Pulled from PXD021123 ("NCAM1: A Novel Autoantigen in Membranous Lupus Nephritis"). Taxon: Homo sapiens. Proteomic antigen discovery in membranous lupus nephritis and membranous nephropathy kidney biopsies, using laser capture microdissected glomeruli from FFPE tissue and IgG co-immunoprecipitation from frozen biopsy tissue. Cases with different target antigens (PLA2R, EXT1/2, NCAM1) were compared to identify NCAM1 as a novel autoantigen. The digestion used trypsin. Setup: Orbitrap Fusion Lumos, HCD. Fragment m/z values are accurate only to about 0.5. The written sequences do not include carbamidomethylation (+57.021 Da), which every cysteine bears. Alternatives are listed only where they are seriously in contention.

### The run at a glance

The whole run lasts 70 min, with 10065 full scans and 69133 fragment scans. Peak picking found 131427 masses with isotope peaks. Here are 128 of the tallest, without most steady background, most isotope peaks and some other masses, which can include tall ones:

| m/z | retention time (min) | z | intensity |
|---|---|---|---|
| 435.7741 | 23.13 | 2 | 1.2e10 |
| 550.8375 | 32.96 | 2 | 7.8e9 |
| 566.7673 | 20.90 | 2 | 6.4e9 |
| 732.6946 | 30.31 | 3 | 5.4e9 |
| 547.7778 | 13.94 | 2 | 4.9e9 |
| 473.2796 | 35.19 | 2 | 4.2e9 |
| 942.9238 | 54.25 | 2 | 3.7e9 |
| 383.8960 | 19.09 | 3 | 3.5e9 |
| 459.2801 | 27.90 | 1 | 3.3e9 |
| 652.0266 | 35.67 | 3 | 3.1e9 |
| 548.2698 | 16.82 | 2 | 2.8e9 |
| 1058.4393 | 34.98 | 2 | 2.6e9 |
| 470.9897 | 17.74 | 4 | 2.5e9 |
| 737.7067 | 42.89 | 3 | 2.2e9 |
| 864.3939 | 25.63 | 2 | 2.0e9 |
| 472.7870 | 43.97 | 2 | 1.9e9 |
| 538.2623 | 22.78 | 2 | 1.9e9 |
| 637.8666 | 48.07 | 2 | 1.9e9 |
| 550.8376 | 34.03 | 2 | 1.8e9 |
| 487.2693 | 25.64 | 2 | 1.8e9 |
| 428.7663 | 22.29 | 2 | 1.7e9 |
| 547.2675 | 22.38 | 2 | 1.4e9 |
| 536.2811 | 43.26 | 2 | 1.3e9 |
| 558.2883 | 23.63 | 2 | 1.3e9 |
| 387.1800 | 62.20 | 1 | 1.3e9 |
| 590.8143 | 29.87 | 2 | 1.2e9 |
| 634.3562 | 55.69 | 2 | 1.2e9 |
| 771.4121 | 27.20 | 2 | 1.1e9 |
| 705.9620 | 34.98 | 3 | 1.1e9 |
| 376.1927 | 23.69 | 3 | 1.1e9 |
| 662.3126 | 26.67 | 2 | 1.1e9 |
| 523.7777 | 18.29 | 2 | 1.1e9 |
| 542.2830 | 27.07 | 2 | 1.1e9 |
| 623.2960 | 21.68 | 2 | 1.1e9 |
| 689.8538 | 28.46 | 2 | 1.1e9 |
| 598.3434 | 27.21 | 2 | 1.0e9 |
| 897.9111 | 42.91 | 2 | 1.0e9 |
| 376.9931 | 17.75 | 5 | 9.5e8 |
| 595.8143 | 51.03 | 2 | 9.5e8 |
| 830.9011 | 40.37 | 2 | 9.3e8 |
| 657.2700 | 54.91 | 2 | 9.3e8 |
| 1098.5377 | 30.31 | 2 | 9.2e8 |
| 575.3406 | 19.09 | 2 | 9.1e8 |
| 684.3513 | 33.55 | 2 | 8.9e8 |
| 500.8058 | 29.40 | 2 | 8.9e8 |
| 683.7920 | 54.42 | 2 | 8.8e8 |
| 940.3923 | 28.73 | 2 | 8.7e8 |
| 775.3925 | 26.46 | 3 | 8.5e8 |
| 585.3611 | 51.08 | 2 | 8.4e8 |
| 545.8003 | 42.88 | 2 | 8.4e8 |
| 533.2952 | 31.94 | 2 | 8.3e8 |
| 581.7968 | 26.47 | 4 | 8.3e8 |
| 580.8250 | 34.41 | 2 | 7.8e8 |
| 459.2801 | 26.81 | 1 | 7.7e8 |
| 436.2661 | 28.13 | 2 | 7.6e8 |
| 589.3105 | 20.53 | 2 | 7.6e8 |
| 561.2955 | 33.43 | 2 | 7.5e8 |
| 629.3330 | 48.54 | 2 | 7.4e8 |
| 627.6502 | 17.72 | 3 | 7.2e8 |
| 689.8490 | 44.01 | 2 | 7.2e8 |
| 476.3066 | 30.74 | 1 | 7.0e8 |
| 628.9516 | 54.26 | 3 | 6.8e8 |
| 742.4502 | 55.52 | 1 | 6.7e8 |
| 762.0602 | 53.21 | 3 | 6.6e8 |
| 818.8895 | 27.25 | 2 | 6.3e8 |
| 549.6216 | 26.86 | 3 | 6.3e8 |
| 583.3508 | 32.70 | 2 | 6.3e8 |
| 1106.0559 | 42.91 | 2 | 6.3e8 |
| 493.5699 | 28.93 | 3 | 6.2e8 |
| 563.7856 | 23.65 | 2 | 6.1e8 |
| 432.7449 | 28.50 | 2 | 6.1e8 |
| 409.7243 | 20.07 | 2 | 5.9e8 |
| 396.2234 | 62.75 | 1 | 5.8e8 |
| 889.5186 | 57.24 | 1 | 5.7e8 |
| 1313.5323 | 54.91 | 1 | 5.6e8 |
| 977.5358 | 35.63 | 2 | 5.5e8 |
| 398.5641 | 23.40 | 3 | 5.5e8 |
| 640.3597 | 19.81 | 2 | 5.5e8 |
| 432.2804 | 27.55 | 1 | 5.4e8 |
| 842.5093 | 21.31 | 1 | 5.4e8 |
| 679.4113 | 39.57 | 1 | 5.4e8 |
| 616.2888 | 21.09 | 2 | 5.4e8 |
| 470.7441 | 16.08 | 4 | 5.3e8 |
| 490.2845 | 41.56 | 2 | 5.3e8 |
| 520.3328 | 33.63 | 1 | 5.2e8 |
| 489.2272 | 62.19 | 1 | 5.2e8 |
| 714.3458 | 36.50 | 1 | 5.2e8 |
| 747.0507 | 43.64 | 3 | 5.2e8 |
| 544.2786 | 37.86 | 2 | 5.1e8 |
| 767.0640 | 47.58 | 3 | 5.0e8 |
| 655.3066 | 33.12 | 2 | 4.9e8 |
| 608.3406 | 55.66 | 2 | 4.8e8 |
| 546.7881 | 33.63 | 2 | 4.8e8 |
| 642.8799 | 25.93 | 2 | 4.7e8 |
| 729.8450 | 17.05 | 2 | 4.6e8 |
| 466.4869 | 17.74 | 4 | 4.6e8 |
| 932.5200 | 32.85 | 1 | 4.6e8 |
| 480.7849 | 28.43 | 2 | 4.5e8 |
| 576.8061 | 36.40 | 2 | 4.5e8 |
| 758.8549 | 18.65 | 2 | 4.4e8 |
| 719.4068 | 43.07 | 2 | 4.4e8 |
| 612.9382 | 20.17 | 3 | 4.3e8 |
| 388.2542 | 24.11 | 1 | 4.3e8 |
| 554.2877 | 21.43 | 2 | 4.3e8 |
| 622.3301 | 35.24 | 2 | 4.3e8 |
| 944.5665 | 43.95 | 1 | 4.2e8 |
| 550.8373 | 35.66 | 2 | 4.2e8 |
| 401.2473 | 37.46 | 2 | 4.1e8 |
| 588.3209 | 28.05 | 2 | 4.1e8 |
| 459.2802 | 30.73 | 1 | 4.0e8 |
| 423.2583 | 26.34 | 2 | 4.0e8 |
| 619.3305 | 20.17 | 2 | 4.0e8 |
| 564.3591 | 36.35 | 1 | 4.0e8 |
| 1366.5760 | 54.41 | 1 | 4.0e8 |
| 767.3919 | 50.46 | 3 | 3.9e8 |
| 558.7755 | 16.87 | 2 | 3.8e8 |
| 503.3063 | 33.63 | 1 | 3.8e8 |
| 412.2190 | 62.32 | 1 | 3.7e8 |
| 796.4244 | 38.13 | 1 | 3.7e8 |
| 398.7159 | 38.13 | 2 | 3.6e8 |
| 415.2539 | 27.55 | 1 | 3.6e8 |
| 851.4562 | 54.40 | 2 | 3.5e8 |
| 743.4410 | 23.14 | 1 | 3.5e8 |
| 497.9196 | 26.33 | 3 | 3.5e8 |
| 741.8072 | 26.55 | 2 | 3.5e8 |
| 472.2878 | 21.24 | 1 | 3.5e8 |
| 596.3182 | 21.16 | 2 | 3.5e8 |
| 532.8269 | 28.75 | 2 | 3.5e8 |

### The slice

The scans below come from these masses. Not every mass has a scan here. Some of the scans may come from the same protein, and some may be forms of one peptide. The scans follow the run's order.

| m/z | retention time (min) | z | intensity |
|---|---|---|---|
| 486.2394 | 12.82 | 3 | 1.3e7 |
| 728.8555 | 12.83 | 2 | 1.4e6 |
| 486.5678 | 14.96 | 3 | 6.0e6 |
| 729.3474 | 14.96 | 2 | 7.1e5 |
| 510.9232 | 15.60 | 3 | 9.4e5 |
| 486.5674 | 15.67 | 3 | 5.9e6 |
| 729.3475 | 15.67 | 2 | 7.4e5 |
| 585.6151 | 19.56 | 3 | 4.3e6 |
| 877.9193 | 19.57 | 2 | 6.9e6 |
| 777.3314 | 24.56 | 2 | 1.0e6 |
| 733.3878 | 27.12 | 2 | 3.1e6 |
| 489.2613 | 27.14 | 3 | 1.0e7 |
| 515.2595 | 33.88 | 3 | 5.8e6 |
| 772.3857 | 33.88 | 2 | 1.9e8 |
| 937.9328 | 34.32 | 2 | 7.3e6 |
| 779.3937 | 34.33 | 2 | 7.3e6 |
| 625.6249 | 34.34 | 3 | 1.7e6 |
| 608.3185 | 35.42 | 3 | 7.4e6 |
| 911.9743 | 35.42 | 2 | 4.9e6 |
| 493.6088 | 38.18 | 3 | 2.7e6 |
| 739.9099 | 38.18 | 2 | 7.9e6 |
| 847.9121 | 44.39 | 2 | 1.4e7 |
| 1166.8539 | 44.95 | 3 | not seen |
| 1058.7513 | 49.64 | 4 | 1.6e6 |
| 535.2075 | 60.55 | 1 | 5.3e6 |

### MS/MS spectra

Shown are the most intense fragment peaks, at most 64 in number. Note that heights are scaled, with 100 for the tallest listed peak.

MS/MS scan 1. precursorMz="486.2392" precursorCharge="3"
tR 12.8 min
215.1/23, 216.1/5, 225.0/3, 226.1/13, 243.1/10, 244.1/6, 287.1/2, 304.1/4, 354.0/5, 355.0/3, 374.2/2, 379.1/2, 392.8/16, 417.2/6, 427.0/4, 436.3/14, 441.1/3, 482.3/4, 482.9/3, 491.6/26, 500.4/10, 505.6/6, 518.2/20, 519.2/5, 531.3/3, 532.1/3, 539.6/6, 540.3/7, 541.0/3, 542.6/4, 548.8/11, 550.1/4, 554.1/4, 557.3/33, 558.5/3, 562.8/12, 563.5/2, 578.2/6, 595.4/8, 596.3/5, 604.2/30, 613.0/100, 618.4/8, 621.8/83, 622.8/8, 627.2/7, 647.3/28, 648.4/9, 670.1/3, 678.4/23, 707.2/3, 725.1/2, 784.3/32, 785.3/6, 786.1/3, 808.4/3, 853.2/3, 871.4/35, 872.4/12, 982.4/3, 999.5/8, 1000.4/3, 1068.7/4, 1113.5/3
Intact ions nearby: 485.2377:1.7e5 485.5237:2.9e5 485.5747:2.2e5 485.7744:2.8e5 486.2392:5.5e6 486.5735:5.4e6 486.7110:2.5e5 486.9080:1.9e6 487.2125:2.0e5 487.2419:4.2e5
Candidates:
1. TLENQSHETLER (firm, 99%)
Peaks accounted for:
215.1/23 [b2], 216.1/5 [?], 225.0/3 [?], 226.1/13 [?], 243.1/10 [?], 244.1/6 [?], 287.1/2 [y2-NH3], 304.1/4 [y2], 354.0/5 [?], 355.0/3 [?], 374.2/2 [?], 379.1/2 [?], 392.8/16 [y6 2+], 417.2/6 [y3], 427.0/4 [?], 436.3/14 [y7 2+], 441.1/3 [b4-NH3], 482.3/4 [?], 482.9/3 [?], 491.6/26 [?], 500.4/10 [y8 2+], 505.6/6 [?], 518.2/20 [y4], 519.2/5 [y4 iso1], 531.3/3 [?], 532.1/3 [?], 539.6/6 [?], 540.3/7 [?], 541.0/3 [?], 542.6/4 [?], 548.8/11 [?], 550.1/4 [?], 554.1/4 [?], 557.3/33 [y9 2+], 558.5/3 [?], 562.8/12 [?], 563.5/2 [?], 578.2/6 [?], 595.4/8 [?], 596.3/5 [?], 604.2/30 [?], 613.0/100 [?], 618.4/8 [?], 621.8/83 [y10 2+], 622.8/8 [?], 627.2/7 [?], 647.3/28 [y5], 648.4/9 [y5 iso1], 670.1/3 [?], 678.4/23 [y11 2+], 707.2/3 [?], 725.1/2 [?], 784.3/32 [y6], 785.3/6 [y6 iso1], 786.1/3 [?], 808.4/3 [?], 853.2/3 [?], 871.4/35 [y7], 872.4/12 [y7 iso1], 982.4/3 [y8-NH3], 999.5/8 [y8], 1000.4/3 [y8 iso1], 1068.7/4 [?], 1113.5/3 [y9]

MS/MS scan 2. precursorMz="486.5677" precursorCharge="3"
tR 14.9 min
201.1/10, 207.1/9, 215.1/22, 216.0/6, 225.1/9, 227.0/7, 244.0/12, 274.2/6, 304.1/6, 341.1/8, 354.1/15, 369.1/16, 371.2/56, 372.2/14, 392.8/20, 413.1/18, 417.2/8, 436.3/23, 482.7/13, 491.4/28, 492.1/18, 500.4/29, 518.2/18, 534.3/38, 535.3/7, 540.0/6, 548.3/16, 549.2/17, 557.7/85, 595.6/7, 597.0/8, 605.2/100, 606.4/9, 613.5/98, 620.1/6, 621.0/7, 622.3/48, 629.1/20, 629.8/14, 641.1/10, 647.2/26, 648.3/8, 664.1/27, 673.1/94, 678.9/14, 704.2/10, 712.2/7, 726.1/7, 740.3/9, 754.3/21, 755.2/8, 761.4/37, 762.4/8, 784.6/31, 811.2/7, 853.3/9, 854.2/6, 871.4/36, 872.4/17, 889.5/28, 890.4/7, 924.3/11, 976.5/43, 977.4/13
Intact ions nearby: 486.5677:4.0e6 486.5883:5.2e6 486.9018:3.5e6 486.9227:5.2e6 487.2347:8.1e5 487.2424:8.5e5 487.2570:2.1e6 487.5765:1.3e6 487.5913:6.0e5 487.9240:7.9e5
Relative to scan 1, the neutral mass is about 0.99 Da heavier. The peaks in common include scan 1's y4, y5, y6 2+, y7, y7 2+, y8 2+, y9 2+ and y11 2+.
Candidates:
1. TLEN[Deamidated]QSHETLER (good, 85%)
2. TLENQ[Deamidated]SHETLER (speculative, 10%)
Peaks accounted for (best match):
201.1/10 [?], 207.1/9 [?], 215.1/22 [b2], 216.0/6 [?], 225.1/9 [?], 227.0/7 [?], 244.0/12 [?], 274.2/6 [?], 304.1/6 [y2], 341.1/8 [?], 354.1/15 [?], 369.1/16 [?], 371.2/56 [?], 372.2/14 [?], 392.8/20 [y6 2+], 413.1/18 [?], 417.2/8 [y3], 436.3/23 [y7 2+], 482.7/13 [?], 491.4/28 [y8-H2O 2+], 492.1/18 [?], 500.4/29 [y8 2+], 518.2/18 [y4], 534.3/38 [?], 535.3/7 [?], 540.0/6 [?], 548.3/16 [?], 549.2/17 [?], 557.7/85 [y9 2+], 595.6/7 [?], 597.0/8 [?], 605.2/100 [?], 606.4/9 [?], 613.5/98 [?], 620.1/6 [?], 621.0/7 [?], 622.3/48 [y10 2+], 629.1/20 [?], 629.8/14 [?], 641.1/10 [?], 647.2/26 [y5], 648.3/8 [y5 iso1], 664.1/27 [?], 673.1/94 [?], 678.9/14 [y11 2+], 704.2/10 [?], 712.2/7 [?], 726.1/7 [?], 740.3/9 [?], 754.3/21 [?], 755.2/8 [?], 761.4/37 [?], 762.4/8 [?], 784.6/31 [?], 811.2/7 [b7], 853.3/9 [?], 854.2/6 [?], 871.4/36 [y7], 872.4/17 [y7 iso1], 889.5/28 [?], 890.4/7 [?], 924.3/11 [?], 976.5/43 [?], 977.4/13 [?]

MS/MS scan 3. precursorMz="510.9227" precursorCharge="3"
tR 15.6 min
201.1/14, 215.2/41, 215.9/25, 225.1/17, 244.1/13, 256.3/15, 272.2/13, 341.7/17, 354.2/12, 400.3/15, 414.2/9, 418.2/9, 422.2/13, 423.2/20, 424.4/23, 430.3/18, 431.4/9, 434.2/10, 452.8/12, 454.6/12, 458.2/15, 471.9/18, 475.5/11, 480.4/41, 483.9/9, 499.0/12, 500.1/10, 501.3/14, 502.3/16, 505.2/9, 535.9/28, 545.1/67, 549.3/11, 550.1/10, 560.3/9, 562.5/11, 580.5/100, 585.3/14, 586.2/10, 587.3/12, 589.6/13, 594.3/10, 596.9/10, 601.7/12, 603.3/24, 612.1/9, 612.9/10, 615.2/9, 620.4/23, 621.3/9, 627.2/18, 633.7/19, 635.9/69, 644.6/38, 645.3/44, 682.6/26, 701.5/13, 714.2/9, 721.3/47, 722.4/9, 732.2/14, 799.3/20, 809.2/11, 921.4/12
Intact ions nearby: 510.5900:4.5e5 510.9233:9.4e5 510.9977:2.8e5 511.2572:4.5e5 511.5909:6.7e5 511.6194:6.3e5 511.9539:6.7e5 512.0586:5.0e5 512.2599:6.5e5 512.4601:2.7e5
Candidates:
1. ELEAENYHDIK[Methyl]R (good, 85%)
Peaks accounted for:
201.1/14 [?], 215.2/41 [a2], 215.9/25 [?], 225.1/17 [b2-H2O], 244.1/13 [?], 256.3/15 [?], 272.2/13 [?], 341.7/17 [?], 354.2/12 [b3-H2O], 400.3/15 [?], 414.2/9 [?], 418.2/9 [?], 422.2/13 [?], 423.2/20 [y6 2+], 424.4/23 [?], 430.3/18 [y3], 431.4/9 [?], 434.2/10 [?], 452.8/12 [?], 454.6/12 [?], 458.2/15 [?], 471.9/18 [?], 475.5/11 [?], 480.4/41 [y7 2+], 483.9/9 [?], 499.0/12 [?], 500.1/10 [?], 501.3/14 [?], 502.3/16 [?], 505.2/9 [prec-H2O 3+], 535.9/28 [?], 545.1/67 [y8 2+], 549.3/11 [?], 550.1/10 [?], 560.3/9 [?], 562.5/11 [?], 580.5/100 [y9 2+], 585.3/14 [?], 586.2/10 [?], 587.3/12 [?], 589.6/13 [?], 594.3/10 [?], 596.9/10 [?], 601.7/12 [?], 603.3/24 [?], 612.1/9 [?], 612.9/10 [?], 615.2/9 [?], 620.4/23 [?], 621.3/9 [?], 627.2/18 [?], 633.7/19 [?], 635.9/69 [y10-H2O 2+], 644.6/38 [?], 645.3/44 [y10 2+], 682.6/26 [y5], 701.5/13 [y11 2+], 714.2/9 [?], 721.3/47 [?], 722.4/9 [?], 732.2/14 [?], 799.3/20 [?], 809.2/11 [?], 921.4/12 [?]

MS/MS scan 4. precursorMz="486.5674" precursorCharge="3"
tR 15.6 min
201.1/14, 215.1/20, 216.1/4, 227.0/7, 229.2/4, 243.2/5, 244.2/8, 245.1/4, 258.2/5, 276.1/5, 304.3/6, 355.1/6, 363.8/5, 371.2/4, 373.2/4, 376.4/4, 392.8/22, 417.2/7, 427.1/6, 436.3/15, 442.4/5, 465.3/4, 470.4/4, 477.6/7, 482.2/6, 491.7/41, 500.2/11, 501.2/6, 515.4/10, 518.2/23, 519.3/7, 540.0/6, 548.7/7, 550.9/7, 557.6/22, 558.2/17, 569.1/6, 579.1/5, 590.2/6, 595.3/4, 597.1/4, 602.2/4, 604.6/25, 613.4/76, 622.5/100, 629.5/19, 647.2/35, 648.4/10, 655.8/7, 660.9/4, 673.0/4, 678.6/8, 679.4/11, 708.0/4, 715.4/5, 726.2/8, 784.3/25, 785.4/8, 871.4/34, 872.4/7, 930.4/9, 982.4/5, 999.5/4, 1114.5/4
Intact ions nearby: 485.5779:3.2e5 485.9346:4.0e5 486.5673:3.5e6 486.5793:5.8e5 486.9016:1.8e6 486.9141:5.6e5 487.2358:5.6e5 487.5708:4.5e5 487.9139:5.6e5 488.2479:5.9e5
Same precursor as scan 2. Shared peaks include that scan's y4, y5, y6 2+, y7, y7 2+, y9 2+, y10 2+ and y11 2+.
Candidates:
1. TLEN[Deamidated]QSHETLER (good, 95%)
Peaks accounted for:
201.1/14 [?], 215.1/20 [b2], 216.1/4 [?], 227.0/7 [?], 229.2/4 [?], 243.2/5 [?], 244.2/8 [?], 245.1/4 [?], 258.2/5 [?], 276.1/5 [?], 304.3/6 [y2], 355.1/6 [?], 363.8/5 [?], 371.2/4 [?], 373.2/4 [?], 376.4/4 [?], 392.8/22 [y6 2+], 417.2/7 [y3], 427.1/6 [?], 436.3/15 [y7 2+], 442.4/5 [?], 465.3/4 [?], 470.4/4 [?], 477.6/7 [?], 482.2/6 [?], 491.7/41 [y8-H2O 2+ or y8-NH3 2+], 500.2/11 [y8 2+ or y4-H2O], 501.2/6 [?], 515.4/10 [?], 518.2/23 [y4], 519.3/7 [y4 iso1], 540.0/6 [?], 548.7/7 [?], 550.9/7 [?], 557.6/22 [y9 2+], 558.2/17 [?], 569.1/6 [?], 579.1/5 [?], 590.2/6 [?], 595.3/4 [?], 597.1/4 [?], 602.2/4 [?], 604.6/25 [?], 613.4/76 [y10-H2O 2+], 622.5/100 [y10 2+], 629.5/19 [?], 647.2/35 [y5], 648.4/10 [y5 iso1], 655.8/7 [?], 660.9/4 [?], 673.0/4 [?], 678.6/8 [y11 2+], 679.4/11 [?], 708.0/4 [?], 715.4/5 [?], 726.2/8 [?], 784.3/25 [y6], 785.4/8 [y6 iso1], 871.4/34 [y7], 872.4/7 [y7 iso1], 930.4/9 [?], 982.4/5 [y8-NH3], 999.5/4 [y8], 1114.5/4 [y9]

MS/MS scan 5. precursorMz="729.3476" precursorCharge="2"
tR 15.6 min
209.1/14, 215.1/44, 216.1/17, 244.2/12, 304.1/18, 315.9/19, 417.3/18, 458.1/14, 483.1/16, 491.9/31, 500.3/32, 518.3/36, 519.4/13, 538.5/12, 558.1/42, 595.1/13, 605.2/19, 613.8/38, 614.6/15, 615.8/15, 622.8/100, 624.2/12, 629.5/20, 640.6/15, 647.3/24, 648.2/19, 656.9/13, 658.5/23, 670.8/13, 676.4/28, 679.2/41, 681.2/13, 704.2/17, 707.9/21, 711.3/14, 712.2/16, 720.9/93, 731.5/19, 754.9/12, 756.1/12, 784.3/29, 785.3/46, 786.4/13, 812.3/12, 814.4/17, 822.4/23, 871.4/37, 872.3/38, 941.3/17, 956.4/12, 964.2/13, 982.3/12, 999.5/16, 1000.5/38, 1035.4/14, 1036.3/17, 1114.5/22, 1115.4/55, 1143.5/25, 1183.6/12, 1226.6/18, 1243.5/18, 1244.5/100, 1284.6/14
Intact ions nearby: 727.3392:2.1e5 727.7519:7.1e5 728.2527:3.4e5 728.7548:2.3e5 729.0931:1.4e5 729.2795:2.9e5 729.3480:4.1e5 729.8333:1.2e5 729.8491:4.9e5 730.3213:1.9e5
The same neutral mass as scan 4, in a different charge state and at about the same time. Shared peaks include scan 4's y3, y4, y5, y6, y7, y8, y9 and y10 2+.
Candidates:
1. TLEN[Deamidated]QSHETLER (fair, 65%)
2. TLENQ[Deamidated]SHETLER (speculative, 30%)
Peaks accounted for (best match):
209.1/14 [?], 215.1/44 [b2], 216.1/17 [?], 244.2/12 [?], 304.1/18 [y2], 315.9/19 [?], 417.3/18 [y3], 458.1/14 [?], 483.1/16 [?], 491.9/31 [?], 500.3/32 [y8 2+], 518.3/36 [y4], 519.4/13 [y4 iso1], 538.5/12 [?], 558.1/42 [y9 2+], 595.1/13 [?], 605.2/19 [?], 613.8/38 [?], 614.6/15 [?], 615.8/15 [?], 622.8/100 [y10 2+], 624.2/12 [?], 629.5/20 [?], 640.6/15 [?], 647.3/24 [y5], 648.2/19 [?], 656.9/13 [?], 658.5/23 [?], 670.8/13 [?], 676.4/28 [?], 679.2/41 [y11 2+], 681.2/13 [?], 704.2/17 [?], 707.9/21 [?], 711.3/14 [?], 712.2/16 [?], 720.9/93 [?], 731.5/19 [?], 754.9/12 [?], 756.1/12 [?], 784.3/29 [y6], 785.3/46 [?], 786.4/13 [?], 812.3/12 [?], 814.4/17 [?], 822.4/23 [?], 871.4/37 [y7], 872.3/38 [?], 941.3/17 [?], 956.4/12 [?], 964.2/13 [?], 982.3/12 [?], 999.5/16 [y8], 1000.5/38 [?], 1035.4/14 [?], 1036.3/17 [?], 1114.5/22 [y9], 1115.4/55 [?], 1143.5/25 [?], 1183.6/12 [?], 1226.6/18 [?], 1243.5/18 [y10], 1244.5/100 [?], 1284.6/14 [?]

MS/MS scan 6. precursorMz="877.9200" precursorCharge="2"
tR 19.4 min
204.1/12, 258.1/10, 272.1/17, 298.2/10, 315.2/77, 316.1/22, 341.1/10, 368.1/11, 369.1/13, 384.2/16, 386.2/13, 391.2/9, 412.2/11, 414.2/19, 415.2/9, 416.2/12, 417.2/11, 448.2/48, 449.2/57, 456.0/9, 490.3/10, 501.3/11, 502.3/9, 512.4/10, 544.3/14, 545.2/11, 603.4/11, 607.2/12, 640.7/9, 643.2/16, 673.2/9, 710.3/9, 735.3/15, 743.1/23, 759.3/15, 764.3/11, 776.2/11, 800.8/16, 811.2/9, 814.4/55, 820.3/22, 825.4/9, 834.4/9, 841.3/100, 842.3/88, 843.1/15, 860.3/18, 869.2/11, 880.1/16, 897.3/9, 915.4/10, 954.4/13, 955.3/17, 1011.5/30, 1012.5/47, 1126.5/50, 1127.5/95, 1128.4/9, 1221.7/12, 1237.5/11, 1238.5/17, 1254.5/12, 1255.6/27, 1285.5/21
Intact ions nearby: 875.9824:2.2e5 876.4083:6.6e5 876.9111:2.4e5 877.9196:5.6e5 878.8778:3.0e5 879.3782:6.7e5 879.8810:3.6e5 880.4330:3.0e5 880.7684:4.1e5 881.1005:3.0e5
Candidates:
1. GEQVSQN[Deamidated]GLPAEQGSPR (good, 90%)
2. GEQVSQNGLPAEQ[Deamidated]GSPR (speculative, 5%)
Peaks accounted for (best match):
204.1/12 [?], 258.1/10 [?], 272.1/17 [y2], 298.2/10 [?], 315.2/77 [b3], 316.1/22 [?], 341.1/10 [?], 368.1/11 [?], 369.1/13 [?], 384.2/16 [?], 386.2/13 [a4], 391.2/9 [?], 412.2/11 [?], 414.2/19 [b4], 415.2/9 [?], 416.2/12 [y4], 417.2/11 [?], 448.2/48 [?], 449.2/57 [?], 456.0/9 [?], 490.3/10 [?], 501.3/11 [b5], 502.3/9 [?], 512.4/10 [?], 544.3/14 [y5], 545.2/11 [?], 603.4/11 [?], 607.2/12 [?], 640.7/9 [?], 643.2/16 [?], 673.2/9 [?], 710.3/9 [?], 735.3/15 [?], 743.1/23 [?], 759.3/15 [?], 764.3/11 [?], 776.2/11 [?], 800.8/16 [?], 811.2/9 [?], 814.4/55 [?], 820.3/22 [?], 825.4/9 [?], 834.4/9 [?], 841.3/100 [y8], 842.3/88 [?], 843.1/15 [?], 860.3/18 [?], 869.2/11 [?], 880.1/16 [?], 897.3/9 [b9-NH3], 915.4/10 [?], 954.4/13 [y9], 955.3/17 [?], 1011.5/30 [y10], 1012.5/47 [?], 1126.5/50 [y11], 1127.5/95 [?], 1128.4/9 [?], 1221.7/12 [?], 1237.5/11 [?], 1238.5/17 [?], 1254.5/12 [y12], 1255.6/27 [?], 1285.5/21 [?]

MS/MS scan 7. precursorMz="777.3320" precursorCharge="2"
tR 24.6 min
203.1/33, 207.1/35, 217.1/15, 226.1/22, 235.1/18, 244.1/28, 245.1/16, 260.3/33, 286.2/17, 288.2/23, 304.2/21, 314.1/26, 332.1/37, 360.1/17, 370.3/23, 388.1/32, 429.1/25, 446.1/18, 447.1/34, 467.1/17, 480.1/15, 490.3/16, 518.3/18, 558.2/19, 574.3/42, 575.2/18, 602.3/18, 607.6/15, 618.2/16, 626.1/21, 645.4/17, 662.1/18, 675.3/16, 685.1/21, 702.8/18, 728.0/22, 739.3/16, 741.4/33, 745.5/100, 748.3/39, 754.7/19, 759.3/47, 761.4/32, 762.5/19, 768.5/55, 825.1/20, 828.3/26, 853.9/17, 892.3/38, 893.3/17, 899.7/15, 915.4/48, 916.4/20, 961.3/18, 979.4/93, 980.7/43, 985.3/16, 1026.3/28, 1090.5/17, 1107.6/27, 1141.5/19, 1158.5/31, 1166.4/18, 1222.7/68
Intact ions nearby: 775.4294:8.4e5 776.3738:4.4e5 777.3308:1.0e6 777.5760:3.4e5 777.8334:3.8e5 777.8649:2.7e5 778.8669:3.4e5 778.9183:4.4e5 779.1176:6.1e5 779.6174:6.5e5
Candidates:
1. SN[Deamidated]EDQSM[Oxidation]GNWQIK (firm, 98%)
Peaks accounted for:
203.1/33 [b2], 207.1/35 [?], 217.1/15 [?], 226.1/22 [?], 235.1/18 [?], 244.1/28 [?], 245.1/16 [?], 260.3/33 [y2], 286.2/17 [?], 288.2/23 [?], 304.2/21 [a3], 314.1/26 [b3-H2O], 332.1/37 [b3], 360.1/17 [?], 370.3/23 [y3-H2O], 388.1/32 [y3], 429.1/25 [b4-H2O], 446.1/18 [?], 447.1/34 [b4], 467.1/17 [?], 480.1/15 [?], 490.3/16 [y8 2+], 518.3/18 [?], 558.2/19 [b5-NH3], 574.3/42 [y4], 575.2/18 [?], 602.3/18 [?], 607.6/15 [?], 618.2/16 [?], 626.1/21 [?], 645.4/17 [?], 662.1/18 [b6], 675.3/16 [?], 685.1/21 [?], 702.8/18 [?], 728.0/22 [?], 739.3/16 [?], 741.4/33 [?], 745.5/100 [y6], 748.3/39 [?], 754.7/19 [?], 759.3/47 [?], 761.4/32 [?], 762.5/19 [?], 768.5/55 [prec-H2O 2+], 825.1/20 [?], 828.3/26 [?], 853.9/17 [?], 892.3/38 [y7], 893.3/17 [y7 iso1], 899.7/15 [?], 915.4/48 [?], 916.4/20 [?], 961.3/18 [?], 979.4/93 [y8], 980.7/43 [?], 985.3/16 [?], 1026.3/28 [?], 1090.5/17 [y9-NH3], 1107.6/27 [y9], 1141.5/19 [?], 1158.5/31 [?], 1166.4/18 [b10], 1222.7/68 [y10]

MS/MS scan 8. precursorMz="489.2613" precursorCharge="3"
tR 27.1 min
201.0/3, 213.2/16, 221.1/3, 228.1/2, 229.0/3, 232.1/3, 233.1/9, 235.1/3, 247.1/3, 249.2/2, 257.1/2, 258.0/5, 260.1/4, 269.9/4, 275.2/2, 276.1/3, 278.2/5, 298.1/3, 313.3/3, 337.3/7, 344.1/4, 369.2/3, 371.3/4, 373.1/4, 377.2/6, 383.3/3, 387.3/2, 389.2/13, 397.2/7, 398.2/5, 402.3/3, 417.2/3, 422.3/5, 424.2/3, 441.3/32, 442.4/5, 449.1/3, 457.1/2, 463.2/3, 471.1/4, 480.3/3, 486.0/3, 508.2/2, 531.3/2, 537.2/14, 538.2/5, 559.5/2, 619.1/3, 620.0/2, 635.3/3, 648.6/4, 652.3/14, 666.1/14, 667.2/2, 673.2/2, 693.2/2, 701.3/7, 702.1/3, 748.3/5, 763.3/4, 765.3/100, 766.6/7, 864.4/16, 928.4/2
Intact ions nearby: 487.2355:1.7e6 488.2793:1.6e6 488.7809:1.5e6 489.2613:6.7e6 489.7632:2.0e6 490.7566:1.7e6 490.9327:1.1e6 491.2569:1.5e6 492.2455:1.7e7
Candidates:
1. AK[Methyl]VQPYLDDFQK (good, 85%)
Peaks accounted for:
201.0/3 [?], 213.2/16 [?], 221.1/3 [?], 228.1/2 [?], 229.0/3 [?], 232.1/3 [?], 233.1/9 [?], 235.1/3 [?], 247.1/3 [?], 249.2/2 [?], 257.1/2 [y2-H2O], 258.0/5 [y2-NH3], 260.1/4 [?], 269.9/4 [?], 275.2/2 [?], 276.1/3 [?], 278.2/5 [?], 298.1/3 [?], 313.3/3 [?], 337.3/7 [?], 344.1/4 [?], 369.2/3 [?], 371.3/4 [?], 373.1/4 [?], 377.2/6 [?], 383.3/3 [?], 387.3/2 [?], 389.2/13 [?], 397.2/7 [?], 398.2/5 [?], 402.3/3 [?], 417.2/3 [?], 422.3/5 [y3], 424.2/3 [b4-NH3], 441.3/32 [b4], 442.4/5 [b4 iso1], 449.1/3 [?], 457.1/2 [?], 463.2/3 [?], 471.1/4 [?], 480.3/3 [?], 486.0/3 [?], 508.2/2 [?], 531.3/2 [?], 537.2/14 [y4], 538.2/5 [?], 559.5/2 [?], 619.1/3 [?], 620.0/2 [?], 635.3/3 [?], 648.6/4 [?], 652.3/14 [y5], 666.1/14 [?], 667.2/2 [?], 673.2/2 [?], 693.2/2 [?], 701.3/7 [b6], 702.1/3 [b6 iso1], 748.3/5 [?], 763.3/4 [?], 765.3/100 [y6], 766.6/7 [?], 864.4/16 [?], 928.4/2 [y7]

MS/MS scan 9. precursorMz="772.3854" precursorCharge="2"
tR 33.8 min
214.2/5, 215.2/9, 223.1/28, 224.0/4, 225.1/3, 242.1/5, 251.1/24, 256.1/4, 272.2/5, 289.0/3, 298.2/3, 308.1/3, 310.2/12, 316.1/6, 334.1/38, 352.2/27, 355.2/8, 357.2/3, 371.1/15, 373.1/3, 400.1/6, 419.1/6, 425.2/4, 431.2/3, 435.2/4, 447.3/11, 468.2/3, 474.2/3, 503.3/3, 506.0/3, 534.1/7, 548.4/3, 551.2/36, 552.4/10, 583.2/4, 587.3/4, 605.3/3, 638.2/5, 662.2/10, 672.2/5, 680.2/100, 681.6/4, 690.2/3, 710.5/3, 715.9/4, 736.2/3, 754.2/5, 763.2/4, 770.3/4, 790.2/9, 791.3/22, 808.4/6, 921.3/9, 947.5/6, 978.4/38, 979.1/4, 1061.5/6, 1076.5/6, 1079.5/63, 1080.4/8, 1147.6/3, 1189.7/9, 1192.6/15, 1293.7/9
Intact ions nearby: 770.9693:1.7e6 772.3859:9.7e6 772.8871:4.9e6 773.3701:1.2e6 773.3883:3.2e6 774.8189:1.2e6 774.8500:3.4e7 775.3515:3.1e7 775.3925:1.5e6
Candidates:
1. SYTITGLQPGTDYK (firm, 99%)
Peaks accounted for:
214.2/5 [?], 215.2/9 [?], 223.1/28 [a2], 224.0/4 [?], 225.1/3 [?], 242.1/5 [?], 251.1/24 [b2], 256.1/4 [?], 272.2/5 [?], 289.0/3 [?], 298.2/3 [?], 308.1/3 [?], 310.2/12 [y2], 316.1/6 [?], 334.1/38 [b3-H2O], 352.2/27 [b3], 355.2/8 [?], 357.2/3 [?], 371.1/15 [?], 373.1/3 [?], 400.1/6 [?], 419.1/6 [?], 425.2/4 [y3], 431.2/3 [?], 435.2/4 [?], 447.3/11 [b4-H2O], 468.2/3 [?], 474.2/3 [?], 503.3/3 [?], 506.0/3 [?], 534.1/7 [?], 548.4/3 [b5-H2O], 551.2/36 [?], 552.4/10 [?], 583.2/4 [y5], 587.3/4 [?], 605.3/3 [b6-H2O], 638.2/5 [?], 662.2/10 [y6-H2O], 672.2/5 [?], 680.2/100 [y6], 681.6/4 [?], 690.2/3 [?], 710.5/3 [?], 715.9/4 [?], 736.2/3 [b7], 754.2/5 [?], 763.2/4 [?], 770.3/4 [?], 790.2/9 [y7-H2O], 791.3/22 [y7-NH3], 808.4/6 [y7], 921.3/9 [y8], 947.5/6 [?], 978.4/38 [y9], 979.1/4 [?], 1061.5/6 [y10-H2O], 1076.5/6 [?], 1079.5/63 [y10], 1080.4/8 [y10 iso1], 1147.6/3 [?], 1189.7/9 [?], 1192.6/15 [y11], 1293.7/9 [y12]

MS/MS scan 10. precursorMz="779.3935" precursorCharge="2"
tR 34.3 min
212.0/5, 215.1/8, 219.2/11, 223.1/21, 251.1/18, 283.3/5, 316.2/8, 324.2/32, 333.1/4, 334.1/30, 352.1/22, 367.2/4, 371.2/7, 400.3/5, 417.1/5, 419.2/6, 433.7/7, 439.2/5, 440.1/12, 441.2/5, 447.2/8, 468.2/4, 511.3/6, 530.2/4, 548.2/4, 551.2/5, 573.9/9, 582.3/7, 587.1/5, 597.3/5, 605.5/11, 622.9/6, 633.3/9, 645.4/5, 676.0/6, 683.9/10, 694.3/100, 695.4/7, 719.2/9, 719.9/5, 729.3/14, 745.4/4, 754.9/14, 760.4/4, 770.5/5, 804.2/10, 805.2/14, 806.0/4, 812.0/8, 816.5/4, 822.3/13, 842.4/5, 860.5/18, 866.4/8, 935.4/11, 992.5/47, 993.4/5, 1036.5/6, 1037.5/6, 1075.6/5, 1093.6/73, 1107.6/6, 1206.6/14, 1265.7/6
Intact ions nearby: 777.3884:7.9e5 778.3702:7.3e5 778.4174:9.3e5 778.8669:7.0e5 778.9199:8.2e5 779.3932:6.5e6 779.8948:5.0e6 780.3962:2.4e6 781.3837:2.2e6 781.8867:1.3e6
Candidates: no confident match

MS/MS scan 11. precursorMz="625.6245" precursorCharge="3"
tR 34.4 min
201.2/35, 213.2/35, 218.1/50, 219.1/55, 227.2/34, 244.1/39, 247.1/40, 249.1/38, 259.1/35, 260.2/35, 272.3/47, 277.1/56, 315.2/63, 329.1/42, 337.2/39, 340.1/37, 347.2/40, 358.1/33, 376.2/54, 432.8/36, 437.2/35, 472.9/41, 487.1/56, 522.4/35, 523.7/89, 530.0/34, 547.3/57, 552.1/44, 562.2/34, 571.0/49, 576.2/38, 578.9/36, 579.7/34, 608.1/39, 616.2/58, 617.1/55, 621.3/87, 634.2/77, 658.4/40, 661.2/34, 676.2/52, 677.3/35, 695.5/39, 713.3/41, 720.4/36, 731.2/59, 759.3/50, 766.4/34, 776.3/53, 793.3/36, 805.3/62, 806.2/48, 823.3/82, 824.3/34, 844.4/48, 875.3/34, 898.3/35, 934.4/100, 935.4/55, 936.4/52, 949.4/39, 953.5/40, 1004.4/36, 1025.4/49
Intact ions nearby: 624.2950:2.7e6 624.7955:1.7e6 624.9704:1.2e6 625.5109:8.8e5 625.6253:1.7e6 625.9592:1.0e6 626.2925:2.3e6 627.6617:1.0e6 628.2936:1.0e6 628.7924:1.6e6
Candidates:
1. EEVM[Oxidation]EPPLEEESLEAK (firm, 99%)
Peaks accounted for:
201.2/35 [?], 213.2/35 [?], 218.1/50 [y2], 219.1/55 [?], 227.2/34 [?], 244.1/39 [?], 247.1/40 [?], 249.1/38 [?], 259.1/35 [b2], 260.2/35 [?], 272.3/47 [?], 277.1/56 [?], 315.2/63 [?], 329.1/42 [?], 337.2/39 [?], 340.1/37 [?], 347.2/40 [y3], 358.1/33 [b3], 376.2/54 [?], 432.8/36 [?], 437.2/35 [?], 472.9/41 [?], 487.1/56 [?], 522.4/35 [?], 523.7/89 [?], 530.0/34 [?], 547.3/57 [y5], 552.1/44 [?], 562.2/34 [?], 571.0/49 [?], 576.2/38 [?], 578.9/36 [?], 579.7/34 [?], 608.1/39 [?], 616.2/58 [?], 617.1/55 [?], 621.3/87 [y11 2+], 634.2/77 [b5], 658.4/40 [?], 661.2/34 [?], 676.2/52 [y6], 677.3/35 [?], 695.5/39 [?], 713.3/41 [?], 720.4/36 [?], 731.2/59 [b6], 759.3/50 [y13 2+], 766.4/34 [?], 776.3/53 [?], 793.3/36 [?], 805.3/62 [y7], 806.2/48 [?], 823.3/82 [?], 824.3/34 [?], 844.4/48 [?], 875.3/34 [?], 898.3/35 [?], 934.4/100 [y8], 935.4/55 [y8 iso1], 936.4/52 [?], 949.4/39 [?], 953.5/40 [?], 1004.4/36 [?], 1025.4/49 [?]

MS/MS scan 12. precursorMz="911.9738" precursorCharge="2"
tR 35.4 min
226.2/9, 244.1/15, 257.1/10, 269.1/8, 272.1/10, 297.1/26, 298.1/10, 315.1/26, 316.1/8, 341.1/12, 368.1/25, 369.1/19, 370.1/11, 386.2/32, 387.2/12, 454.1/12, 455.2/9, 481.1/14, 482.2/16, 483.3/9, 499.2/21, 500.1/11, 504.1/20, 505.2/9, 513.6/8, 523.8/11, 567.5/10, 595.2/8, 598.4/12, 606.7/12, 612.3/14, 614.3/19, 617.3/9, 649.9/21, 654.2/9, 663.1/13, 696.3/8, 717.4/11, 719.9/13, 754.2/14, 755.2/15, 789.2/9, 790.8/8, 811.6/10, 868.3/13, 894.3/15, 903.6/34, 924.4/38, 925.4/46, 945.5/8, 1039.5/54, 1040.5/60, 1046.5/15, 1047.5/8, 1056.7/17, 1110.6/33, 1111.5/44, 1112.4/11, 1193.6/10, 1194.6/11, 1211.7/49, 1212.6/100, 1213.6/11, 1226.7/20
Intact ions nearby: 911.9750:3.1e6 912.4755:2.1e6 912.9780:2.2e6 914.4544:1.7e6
Candidates:
1. ENAALLTAN[Deamidated]GLHLSQNR (firm, 98%)
Peaks accounted for:
226.2/9 [?], 244.1/15 [b2], 257.1/10 [?], 269.1/8 [?], 272.1/10 [y2-NH3], 297.1/26 [b3-H2O], 298.1/10 [?], 315.1/26 [b3], 316.1/8 [?], 341.1/12 [?], 368.1/25 [b4-H2O], 369.1/19 [?], 370.1/11 [?], 386.2/32 [b4], 387.2/12 [?], 454.1/12 [?], 455.2/9 [?], 481.1/14 [b5-H2O], 482.2/16 [b5-NH3], 483.3/9 [?], 499.2/21 [b5], 500.1/11 [?], 504.1/20 [y4], 505.2/9 [?], 513.6/8 [?], 523.8/11 [?], 567.5/10 [?], 595.2/8 [b6-NH3], 598.4/12 [?], 606.7/12 [?], 612.3/14 [b6], 614.3/19 [?], 617.3/9 [y5], 649.9/21 [?], 654.2/9 [?], 663.1/13 [y12 2+], 696.3/8 [b7-NH3], 717.4/11 [?], 719.9/13 [?], 754.2/14 [?], 755.2/15 [?], 789.2/9 [?], 790.8/8 [?], 811.6/10 [?], 868.3/13 [?], 894.3/15 [?], 903.6/34 [?], 924.4/38 [y8], 925.4/46 [?], 945.5/8 [?], 1039.5/54 [y9], 1040.5/60 [?], 1046.5/15 [?], 1047.5/8 [?], 1056.7/17 [?], 1110.6/33 [y10], 1111.5/44 [?], 1112.4/11 [?], 1193.6/10 [y11-H2O], 1194.6/11 [y11-NH3], 1211.7/49 [y11], 1212.6/100 [?], 1213.6/11 [?], 1226.7/20 [?]

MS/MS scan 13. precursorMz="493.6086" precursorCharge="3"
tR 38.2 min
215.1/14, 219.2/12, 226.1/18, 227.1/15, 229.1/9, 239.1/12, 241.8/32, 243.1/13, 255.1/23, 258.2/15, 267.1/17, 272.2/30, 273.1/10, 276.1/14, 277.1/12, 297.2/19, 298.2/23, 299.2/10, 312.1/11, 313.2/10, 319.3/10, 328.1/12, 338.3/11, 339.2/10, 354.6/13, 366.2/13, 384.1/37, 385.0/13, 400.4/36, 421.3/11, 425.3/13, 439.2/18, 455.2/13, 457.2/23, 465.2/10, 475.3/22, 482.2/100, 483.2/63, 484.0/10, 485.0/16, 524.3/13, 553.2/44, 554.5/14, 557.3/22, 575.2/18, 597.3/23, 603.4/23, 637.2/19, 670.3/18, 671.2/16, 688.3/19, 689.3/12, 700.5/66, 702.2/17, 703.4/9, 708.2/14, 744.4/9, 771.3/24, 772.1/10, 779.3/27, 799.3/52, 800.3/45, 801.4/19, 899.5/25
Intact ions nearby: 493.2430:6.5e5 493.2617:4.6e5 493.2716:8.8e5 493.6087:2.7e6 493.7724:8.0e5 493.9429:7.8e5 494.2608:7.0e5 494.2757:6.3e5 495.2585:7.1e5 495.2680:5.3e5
Candidates:
1. PGSAAVPGAAFAPIPR (firm, 99%)
Peaks accounted for:
215.1/14 [?], 219.2/12 [?], 226.1/18 [?], 227.1/15 [?], 229.1/9 [?], 239.1/12 [?], 241.8/32 [b3 or y4 2+], 243.1/13 [?], 255.1/23 [?], 258.2/15 [?], 267.1/17 [?], 272.2/30 [y2], 273.1/10 [?], 276.1/14 [?], 277.1/12 [?], 297.2/19 [?], 298.2/23 [?], 299.2/10 [?], 312.1/11 [?], 313.2/10 [?], 319.3/10 [b8 2+], 328.1/12 [?], 338.3/11 [?], 339.2/10 [?], 354.6/13 [b9 2+], 366.2/13 [?], 384.1/37 [b5], 385.0/13 [?], 400.4/36 [?], 421.3/11 [?], 425.3/13 [?], 439.2/18 [?], 455.2/13 [?], 457.2/23 [?], 465.2/10 [b6-H2O or y4-NH3], 475.3/22 [?], 482.2/100 [y4], 483.2/63 [?], 484.0/10 [?], 485.0/16 [?], 524.3/13 [?], 553.2/44 [y5], 554.5/14 [?], 557.3/22 [?], 575.2/18 [?], 597.3/23 [?], 603.4/23 [?], 637.2/19 [b8], 670.3/18 [?], 671.2/16 [?], 688.3/19 [?], 689.3/12 [?], 700.5/66 [y6], 702.2/17 [?], 703.4/9 [?], 708.2/14 [b9], 744.4/9 [?], 771.3/24 [y7], 772.1/10 [?], 779.3/27 [b10], 799.3/52 [?], 800.3/45 [?], 801.4/19 [?], 899.5/25 [y9]

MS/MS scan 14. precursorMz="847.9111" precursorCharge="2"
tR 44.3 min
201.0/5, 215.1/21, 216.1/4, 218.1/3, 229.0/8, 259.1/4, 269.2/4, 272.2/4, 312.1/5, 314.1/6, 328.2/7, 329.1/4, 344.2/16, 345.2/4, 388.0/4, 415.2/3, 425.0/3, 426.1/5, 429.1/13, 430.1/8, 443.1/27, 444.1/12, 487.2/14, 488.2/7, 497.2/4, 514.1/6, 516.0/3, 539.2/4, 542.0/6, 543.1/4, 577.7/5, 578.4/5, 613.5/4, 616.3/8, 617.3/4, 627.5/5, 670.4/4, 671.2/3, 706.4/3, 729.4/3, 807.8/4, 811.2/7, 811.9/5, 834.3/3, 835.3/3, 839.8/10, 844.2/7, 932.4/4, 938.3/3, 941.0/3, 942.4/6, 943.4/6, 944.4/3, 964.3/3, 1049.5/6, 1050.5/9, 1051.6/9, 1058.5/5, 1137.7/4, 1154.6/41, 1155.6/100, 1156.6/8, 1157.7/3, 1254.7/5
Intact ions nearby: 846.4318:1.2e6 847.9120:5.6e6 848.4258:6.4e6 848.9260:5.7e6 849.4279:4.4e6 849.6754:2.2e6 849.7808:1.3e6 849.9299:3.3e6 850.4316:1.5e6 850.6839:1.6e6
Candidates:
1. RDGNPWLTFMGCLK (fair, 80%)
Peaks accounted for:
201.0/5 [?], 215.1/21 [?], 216.1/4 [?], 218.1/3 [?], 229.0/8 [?], 259.1/4 [?], 269.2/4 [?], 272.2/4 [b2], 312.1/5 [b3-NH3], 314.1/6 [?], 328.2/7 [?], 329.1/4 [?], 344.2/16 [?], 345.2/4 [?], 388.0/4 [?], 415.2/3 [a4], 425.0/3 [?], 426.1/5 [b4-NH3], 429.1/13 [y7 2+], 430.1/8 [?], 443.1/27 [b4], 444.1/12 [?], 487.2/14 [?], 488.2/7 [?], 497.2/4 [?], 514.1/6 [?], 516.0/3 [?], 539.2/4 [?], 542.0/6 [?], 543.1/4 [?], 577.7/5 [?], 578.4/5 [y9 2+], 613.5/4 [?], 616.3/8 [?], 617.3/4 [?], 627.5/5 [?], 670.4/4 [?], 671.2/3 [?], 706.4/3 [?], 729.4/3 [?], 807.8/4 [?], 811.2/7 [?], 811.9/5 [?], 834.3/3 [?], 835.3/3 [?], 839.8/10 [?], 844.2/7 [?], 932.4/4 [?], 938.3/3 [?], 941.0/3 [?], 942.4/6 [?], 943.4/6 [?], 944.4/3 [?], 964.3/3 [?], 1049.5/6 [?], 1050.5/9 [?], 1051.6/9 [?], 1058.5/5 [?], 1137.7/4 [y9-H2O], 1154.6/41 [?], 1155.6/100 [y9], 1156.6/8 [y9 iso1], 1157.7/3 [?], 1254.7/5 [?]

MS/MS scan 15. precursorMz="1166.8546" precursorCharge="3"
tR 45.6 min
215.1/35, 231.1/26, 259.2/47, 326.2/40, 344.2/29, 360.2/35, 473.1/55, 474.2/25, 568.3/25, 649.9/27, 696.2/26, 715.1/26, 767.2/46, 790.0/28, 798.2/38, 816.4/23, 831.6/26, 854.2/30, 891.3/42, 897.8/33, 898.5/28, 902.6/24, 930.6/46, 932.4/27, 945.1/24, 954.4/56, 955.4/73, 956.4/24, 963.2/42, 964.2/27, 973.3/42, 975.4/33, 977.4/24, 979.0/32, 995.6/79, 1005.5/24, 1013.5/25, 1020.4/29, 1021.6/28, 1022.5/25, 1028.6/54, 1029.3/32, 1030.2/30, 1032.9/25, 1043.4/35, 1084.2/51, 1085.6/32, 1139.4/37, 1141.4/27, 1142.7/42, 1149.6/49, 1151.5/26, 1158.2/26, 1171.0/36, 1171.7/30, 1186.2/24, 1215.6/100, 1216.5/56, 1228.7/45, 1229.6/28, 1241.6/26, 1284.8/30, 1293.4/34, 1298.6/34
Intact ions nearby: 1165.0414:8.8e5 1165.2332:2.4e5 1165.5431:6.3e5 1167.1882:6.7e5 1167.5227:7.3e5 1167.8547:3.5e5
Candidates:
1. LTEELQTVEN[Deamidated]GYHDNPTLEVMETSSEM[Oxidation]QEK (good, 85%)
Peaks accounted for:
215.1/35 [b2], 231.1/26 [?], 259.2/47 [?], 326.2/40 [?], 344.2/29 [b3], 360.2/35 [?], 473.1/55 [b4], 474.2/25 [?], 568.3/25 [b5-H2O], 649.9/27 [?], 696.2/26 [b6-H2O], 715.1/26 [?], 767.2/46 [y6], 790.0/28 [?], 798.2/38 [?], 816.4/23 [?], 831.6/26 [?], 854.2/30 [y7], 891.3/42 [?], 897.8/33 [?], 898.5/28 [?], 902.6/24 [?], 930.6/46 [?], 932.4/27 [?], 945.1/24 [?], 954.4/56 [?], 955.4/73 [y8], 956.4/24 [y8 iso1], 963.2/42 [?], 964.2/27 [?], 973.3/42 [?], 975.4/33 [?], 977.4/24 [?], 979.0/32 [?], 995.6/79 [?], 1005.5/24 [?], 1013.5/25 [?], 1020.4/29 [?], 1021.6/28 [?], 1022.5/25 [?], 1028.6/54 [b18 2+], 1029.3/32 [?], 1030.2/30 [?], 1032.9/25 [?], 1043.4/35 [b9], 1084.2/51 [y9], 1085.6/32 [?], 1139.4/37 [?], 1141.4/27 [b10-NH3], 1142.7/42 [y19 2+ or b20 2+], 1149.6/49 [?], 1151.5/26 [?], 1158.2/26 [?], 1171.0/36 [y20 2+], 1171.7/30 [?], 1186.2/24 [?], 1215.6/100 [b11 or y10], 1216.5/56 [?], 1228.7/45 [y21 2+], 1229.6/28 [?], 1241.6/26 [?], 1284.8/30 [?], 1293.4/34 [y22 2+], 1298.6/34 [?]

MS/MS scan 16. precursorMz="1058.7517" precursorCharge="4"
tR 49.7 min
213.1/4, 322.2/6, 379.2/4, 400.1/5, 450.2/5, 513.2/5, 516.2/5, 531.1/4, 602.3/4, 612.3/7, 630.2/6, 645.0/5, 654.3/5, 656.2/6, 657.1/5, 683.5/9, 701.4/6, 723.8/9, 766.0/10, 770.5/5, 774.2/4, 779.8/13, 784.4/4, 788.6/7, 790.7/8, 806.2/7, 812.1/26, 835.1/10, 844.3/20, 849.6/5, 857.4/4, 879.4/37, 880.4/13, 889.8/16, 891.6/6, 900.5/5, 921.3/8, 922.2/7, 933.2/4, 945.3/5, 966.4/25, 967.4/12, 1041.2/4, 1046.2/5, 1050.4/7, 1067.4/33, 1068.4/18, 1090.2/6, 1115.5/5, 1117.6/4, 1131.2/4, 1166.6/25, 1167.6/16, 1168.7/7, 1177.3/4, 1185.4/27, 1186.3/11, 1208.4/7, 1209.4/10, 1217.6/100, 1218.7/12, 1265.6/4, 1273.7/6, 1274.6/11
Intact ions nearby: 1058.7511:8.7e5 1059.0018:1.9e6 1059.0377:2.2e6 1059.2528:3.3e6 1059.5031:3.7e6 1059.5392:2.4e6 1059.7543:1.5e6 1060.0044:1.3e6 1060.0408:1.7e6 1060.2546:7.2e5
Candidates:
1. TPFVTHPGYDTGN[Deamidated]GIQLPGTSGQQPSVGQQM[Oxidation]IFEEHGFR (fair, 75%)
Peaks accounted for:
213.1/4 [?], 322.2/6 [y2], 379.2/4 [y3], 400.1/5 [?], 450.2/5 [?], 513.2/5 [?], 516.2/5 [y4], 531.1/4 [?], 602.3/4 [?], 612.3/7 [?], 630.2/6 [?], 645.0/5 [?], 654.3/5 [?], 656.2/6 [?], 657.1/5 [?], 683.5/9 [b6], 701.4/6 [?], 723.8/9 [b14 2+], 766.0/10 [?], 770.5/5 [?], 774.2/4 [?], 779.8/13 [b15 2+ or y21 3+], 784.4/4 [?], 788.6/7 [?], 790.7/8 [?], 806.2/7 [?], 812.1/26 [y22 3+], 835.1/10 [?], 844.3/20 [b16 2+], 849.6/5 [?], 857.4/4 [?], 879.4/37 [?], 880.4/13 [?], 889.8/16 [y15 2+], 891.6/6 [?], 900.5/5 [b17 2+], 921.3/8 [y7], 922.2/7 [?], 933.2/4 [?], 945.3/5 [?], 966.4/25 [?], 967.4/12 [?], 1041.2/4 [?], 1046.2/5 [y18 2+], 1050.4/7 [?], 1067.4/33 [?], 1068.4/18 [?], 1090.2/6 [?], 1115.5/5 [b10], 1117.6/4 [?], 1131.2/4 [?], 1166.6/25 [?], 1167.6/16 [?], 1168.7/7 [?], 1177.3/4 [?], 1185.4/27 [?], 1186.3/11 [?], 1208.4/7 [?], 1209.4/10 [?], 1217.6/100 [y22 2+], 1218.7/12 [?], 1265.6/4 [?], 1273.7/6 [?], 1274.6/11 [?]

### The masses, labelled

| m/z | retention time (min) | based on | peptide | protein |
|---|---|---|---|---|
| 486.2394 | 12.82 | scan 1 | TLENQSHETLER | NES |
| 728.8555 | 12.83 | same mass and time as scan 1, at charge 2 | TLENQSHETLER | NES |
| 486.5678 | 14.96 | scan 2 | TLEN[Deamidated]QSHETLER (site uncertain) | NES |
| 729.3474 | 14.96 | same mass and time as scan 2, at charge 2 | TLEN[Deamidated]QSHETLER (site uncertain) | NES |
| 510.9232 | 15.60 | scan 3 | ELEAENYHDIK[Methyl]R | SPTBN1 |
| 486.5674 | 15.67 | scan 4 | TLEN[Deamidated]QSHETLER | NES |
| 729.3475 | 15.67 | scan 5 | TLEN[Deamidated]QSHETLER (site uncertain) | NES |
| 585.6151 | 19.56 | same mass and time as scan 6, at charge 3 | GEQVSQN[Deamidated]GLPAEQGSPR (site uncertain) | SPTBN1 |
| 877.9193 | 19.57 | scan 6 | GEQVSQN[Deamidated]GLPAEQGSPR (site uncertain) | SPTBN1 |
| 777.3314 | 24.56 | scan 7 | SN[Deamidated]EDQSM[Oxidation]GNWQIK | LMNA |
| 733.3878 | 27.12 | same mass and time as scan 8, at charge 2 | AK[Methyl]VQPYLDDFQK | APOA1 |
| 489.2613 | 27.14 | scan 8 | AK[Methyl]VQPYLDDFQK | APOA1 |
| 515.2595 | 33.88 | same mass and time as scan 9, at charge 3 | SYTITGLQPGTDYK | FN1 |
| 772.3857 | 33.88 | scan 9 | SYTITGLQPGTDYK | FN1 |
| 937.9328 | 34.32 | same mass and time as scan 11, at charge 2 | EEVM[Oxidation]EPPLEEESLEAK | NES |
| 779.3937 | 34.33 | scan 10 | no label | - |
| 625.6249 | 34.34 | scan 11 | EEVM[Oxidation]EPPLEEESLEAK | NES |
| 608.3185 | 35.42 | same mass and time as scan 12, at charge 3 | ENAALLTAN[Deamidated]GLHLSQNR | SYNPO (or a close relative) |
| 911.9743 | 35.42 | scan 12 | ENAALLTAN[Deamidated]GLHLSQNR | SYNPO (or a close relative) |
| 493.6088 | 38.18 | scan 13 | PGSAAVPGAAFAPIPR | SYNPO |
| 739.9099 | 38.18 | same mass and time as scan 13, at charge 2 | PGSAAVPGAAFAPIPR | SYNPO |
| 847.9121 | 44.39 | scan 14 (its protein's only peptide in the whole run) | RDGNPWLTFMGCLK (uncertain) | PATE1, if the peptide is right (rests on one peptide) |
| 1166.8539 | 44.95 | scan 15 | LTEELQTVEN[Deamidated]GYHDNPTLEVMETSSEM[Oxidation]QEK | PODXL |
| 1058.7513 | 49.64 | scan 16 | TPFVTHPGYDTGN[Deamidated]GIQLPGTSGQQPSVGQQM[Oxidation]IFEEHGFR (uncertain) | FN1, if the peptide is right |
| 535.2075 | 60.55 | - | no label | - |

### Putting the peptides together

- Scans 1, 2, 4, 5 and 11: 2 peptides of Nestin (NES, P48681). These scans cover residues 559-570 and 1117-1132 of its 1621 residues.
- Scans 3 and 6: 2 peptides of Spectrin beta chain, non-erythrocytic 1 (SPTBN1, Q01082). These scans cover residues 487-498 and 2124-2140 of its 2364 residues.
- Scans 12 and 13: 2 peptides of Isoform 2 of Synaptopodin (SYNPO, Q8N3V7-2). These scans cover residues 32-48 and 810-825 of its 903 residues. 1 of the peptides could also come from a close relative.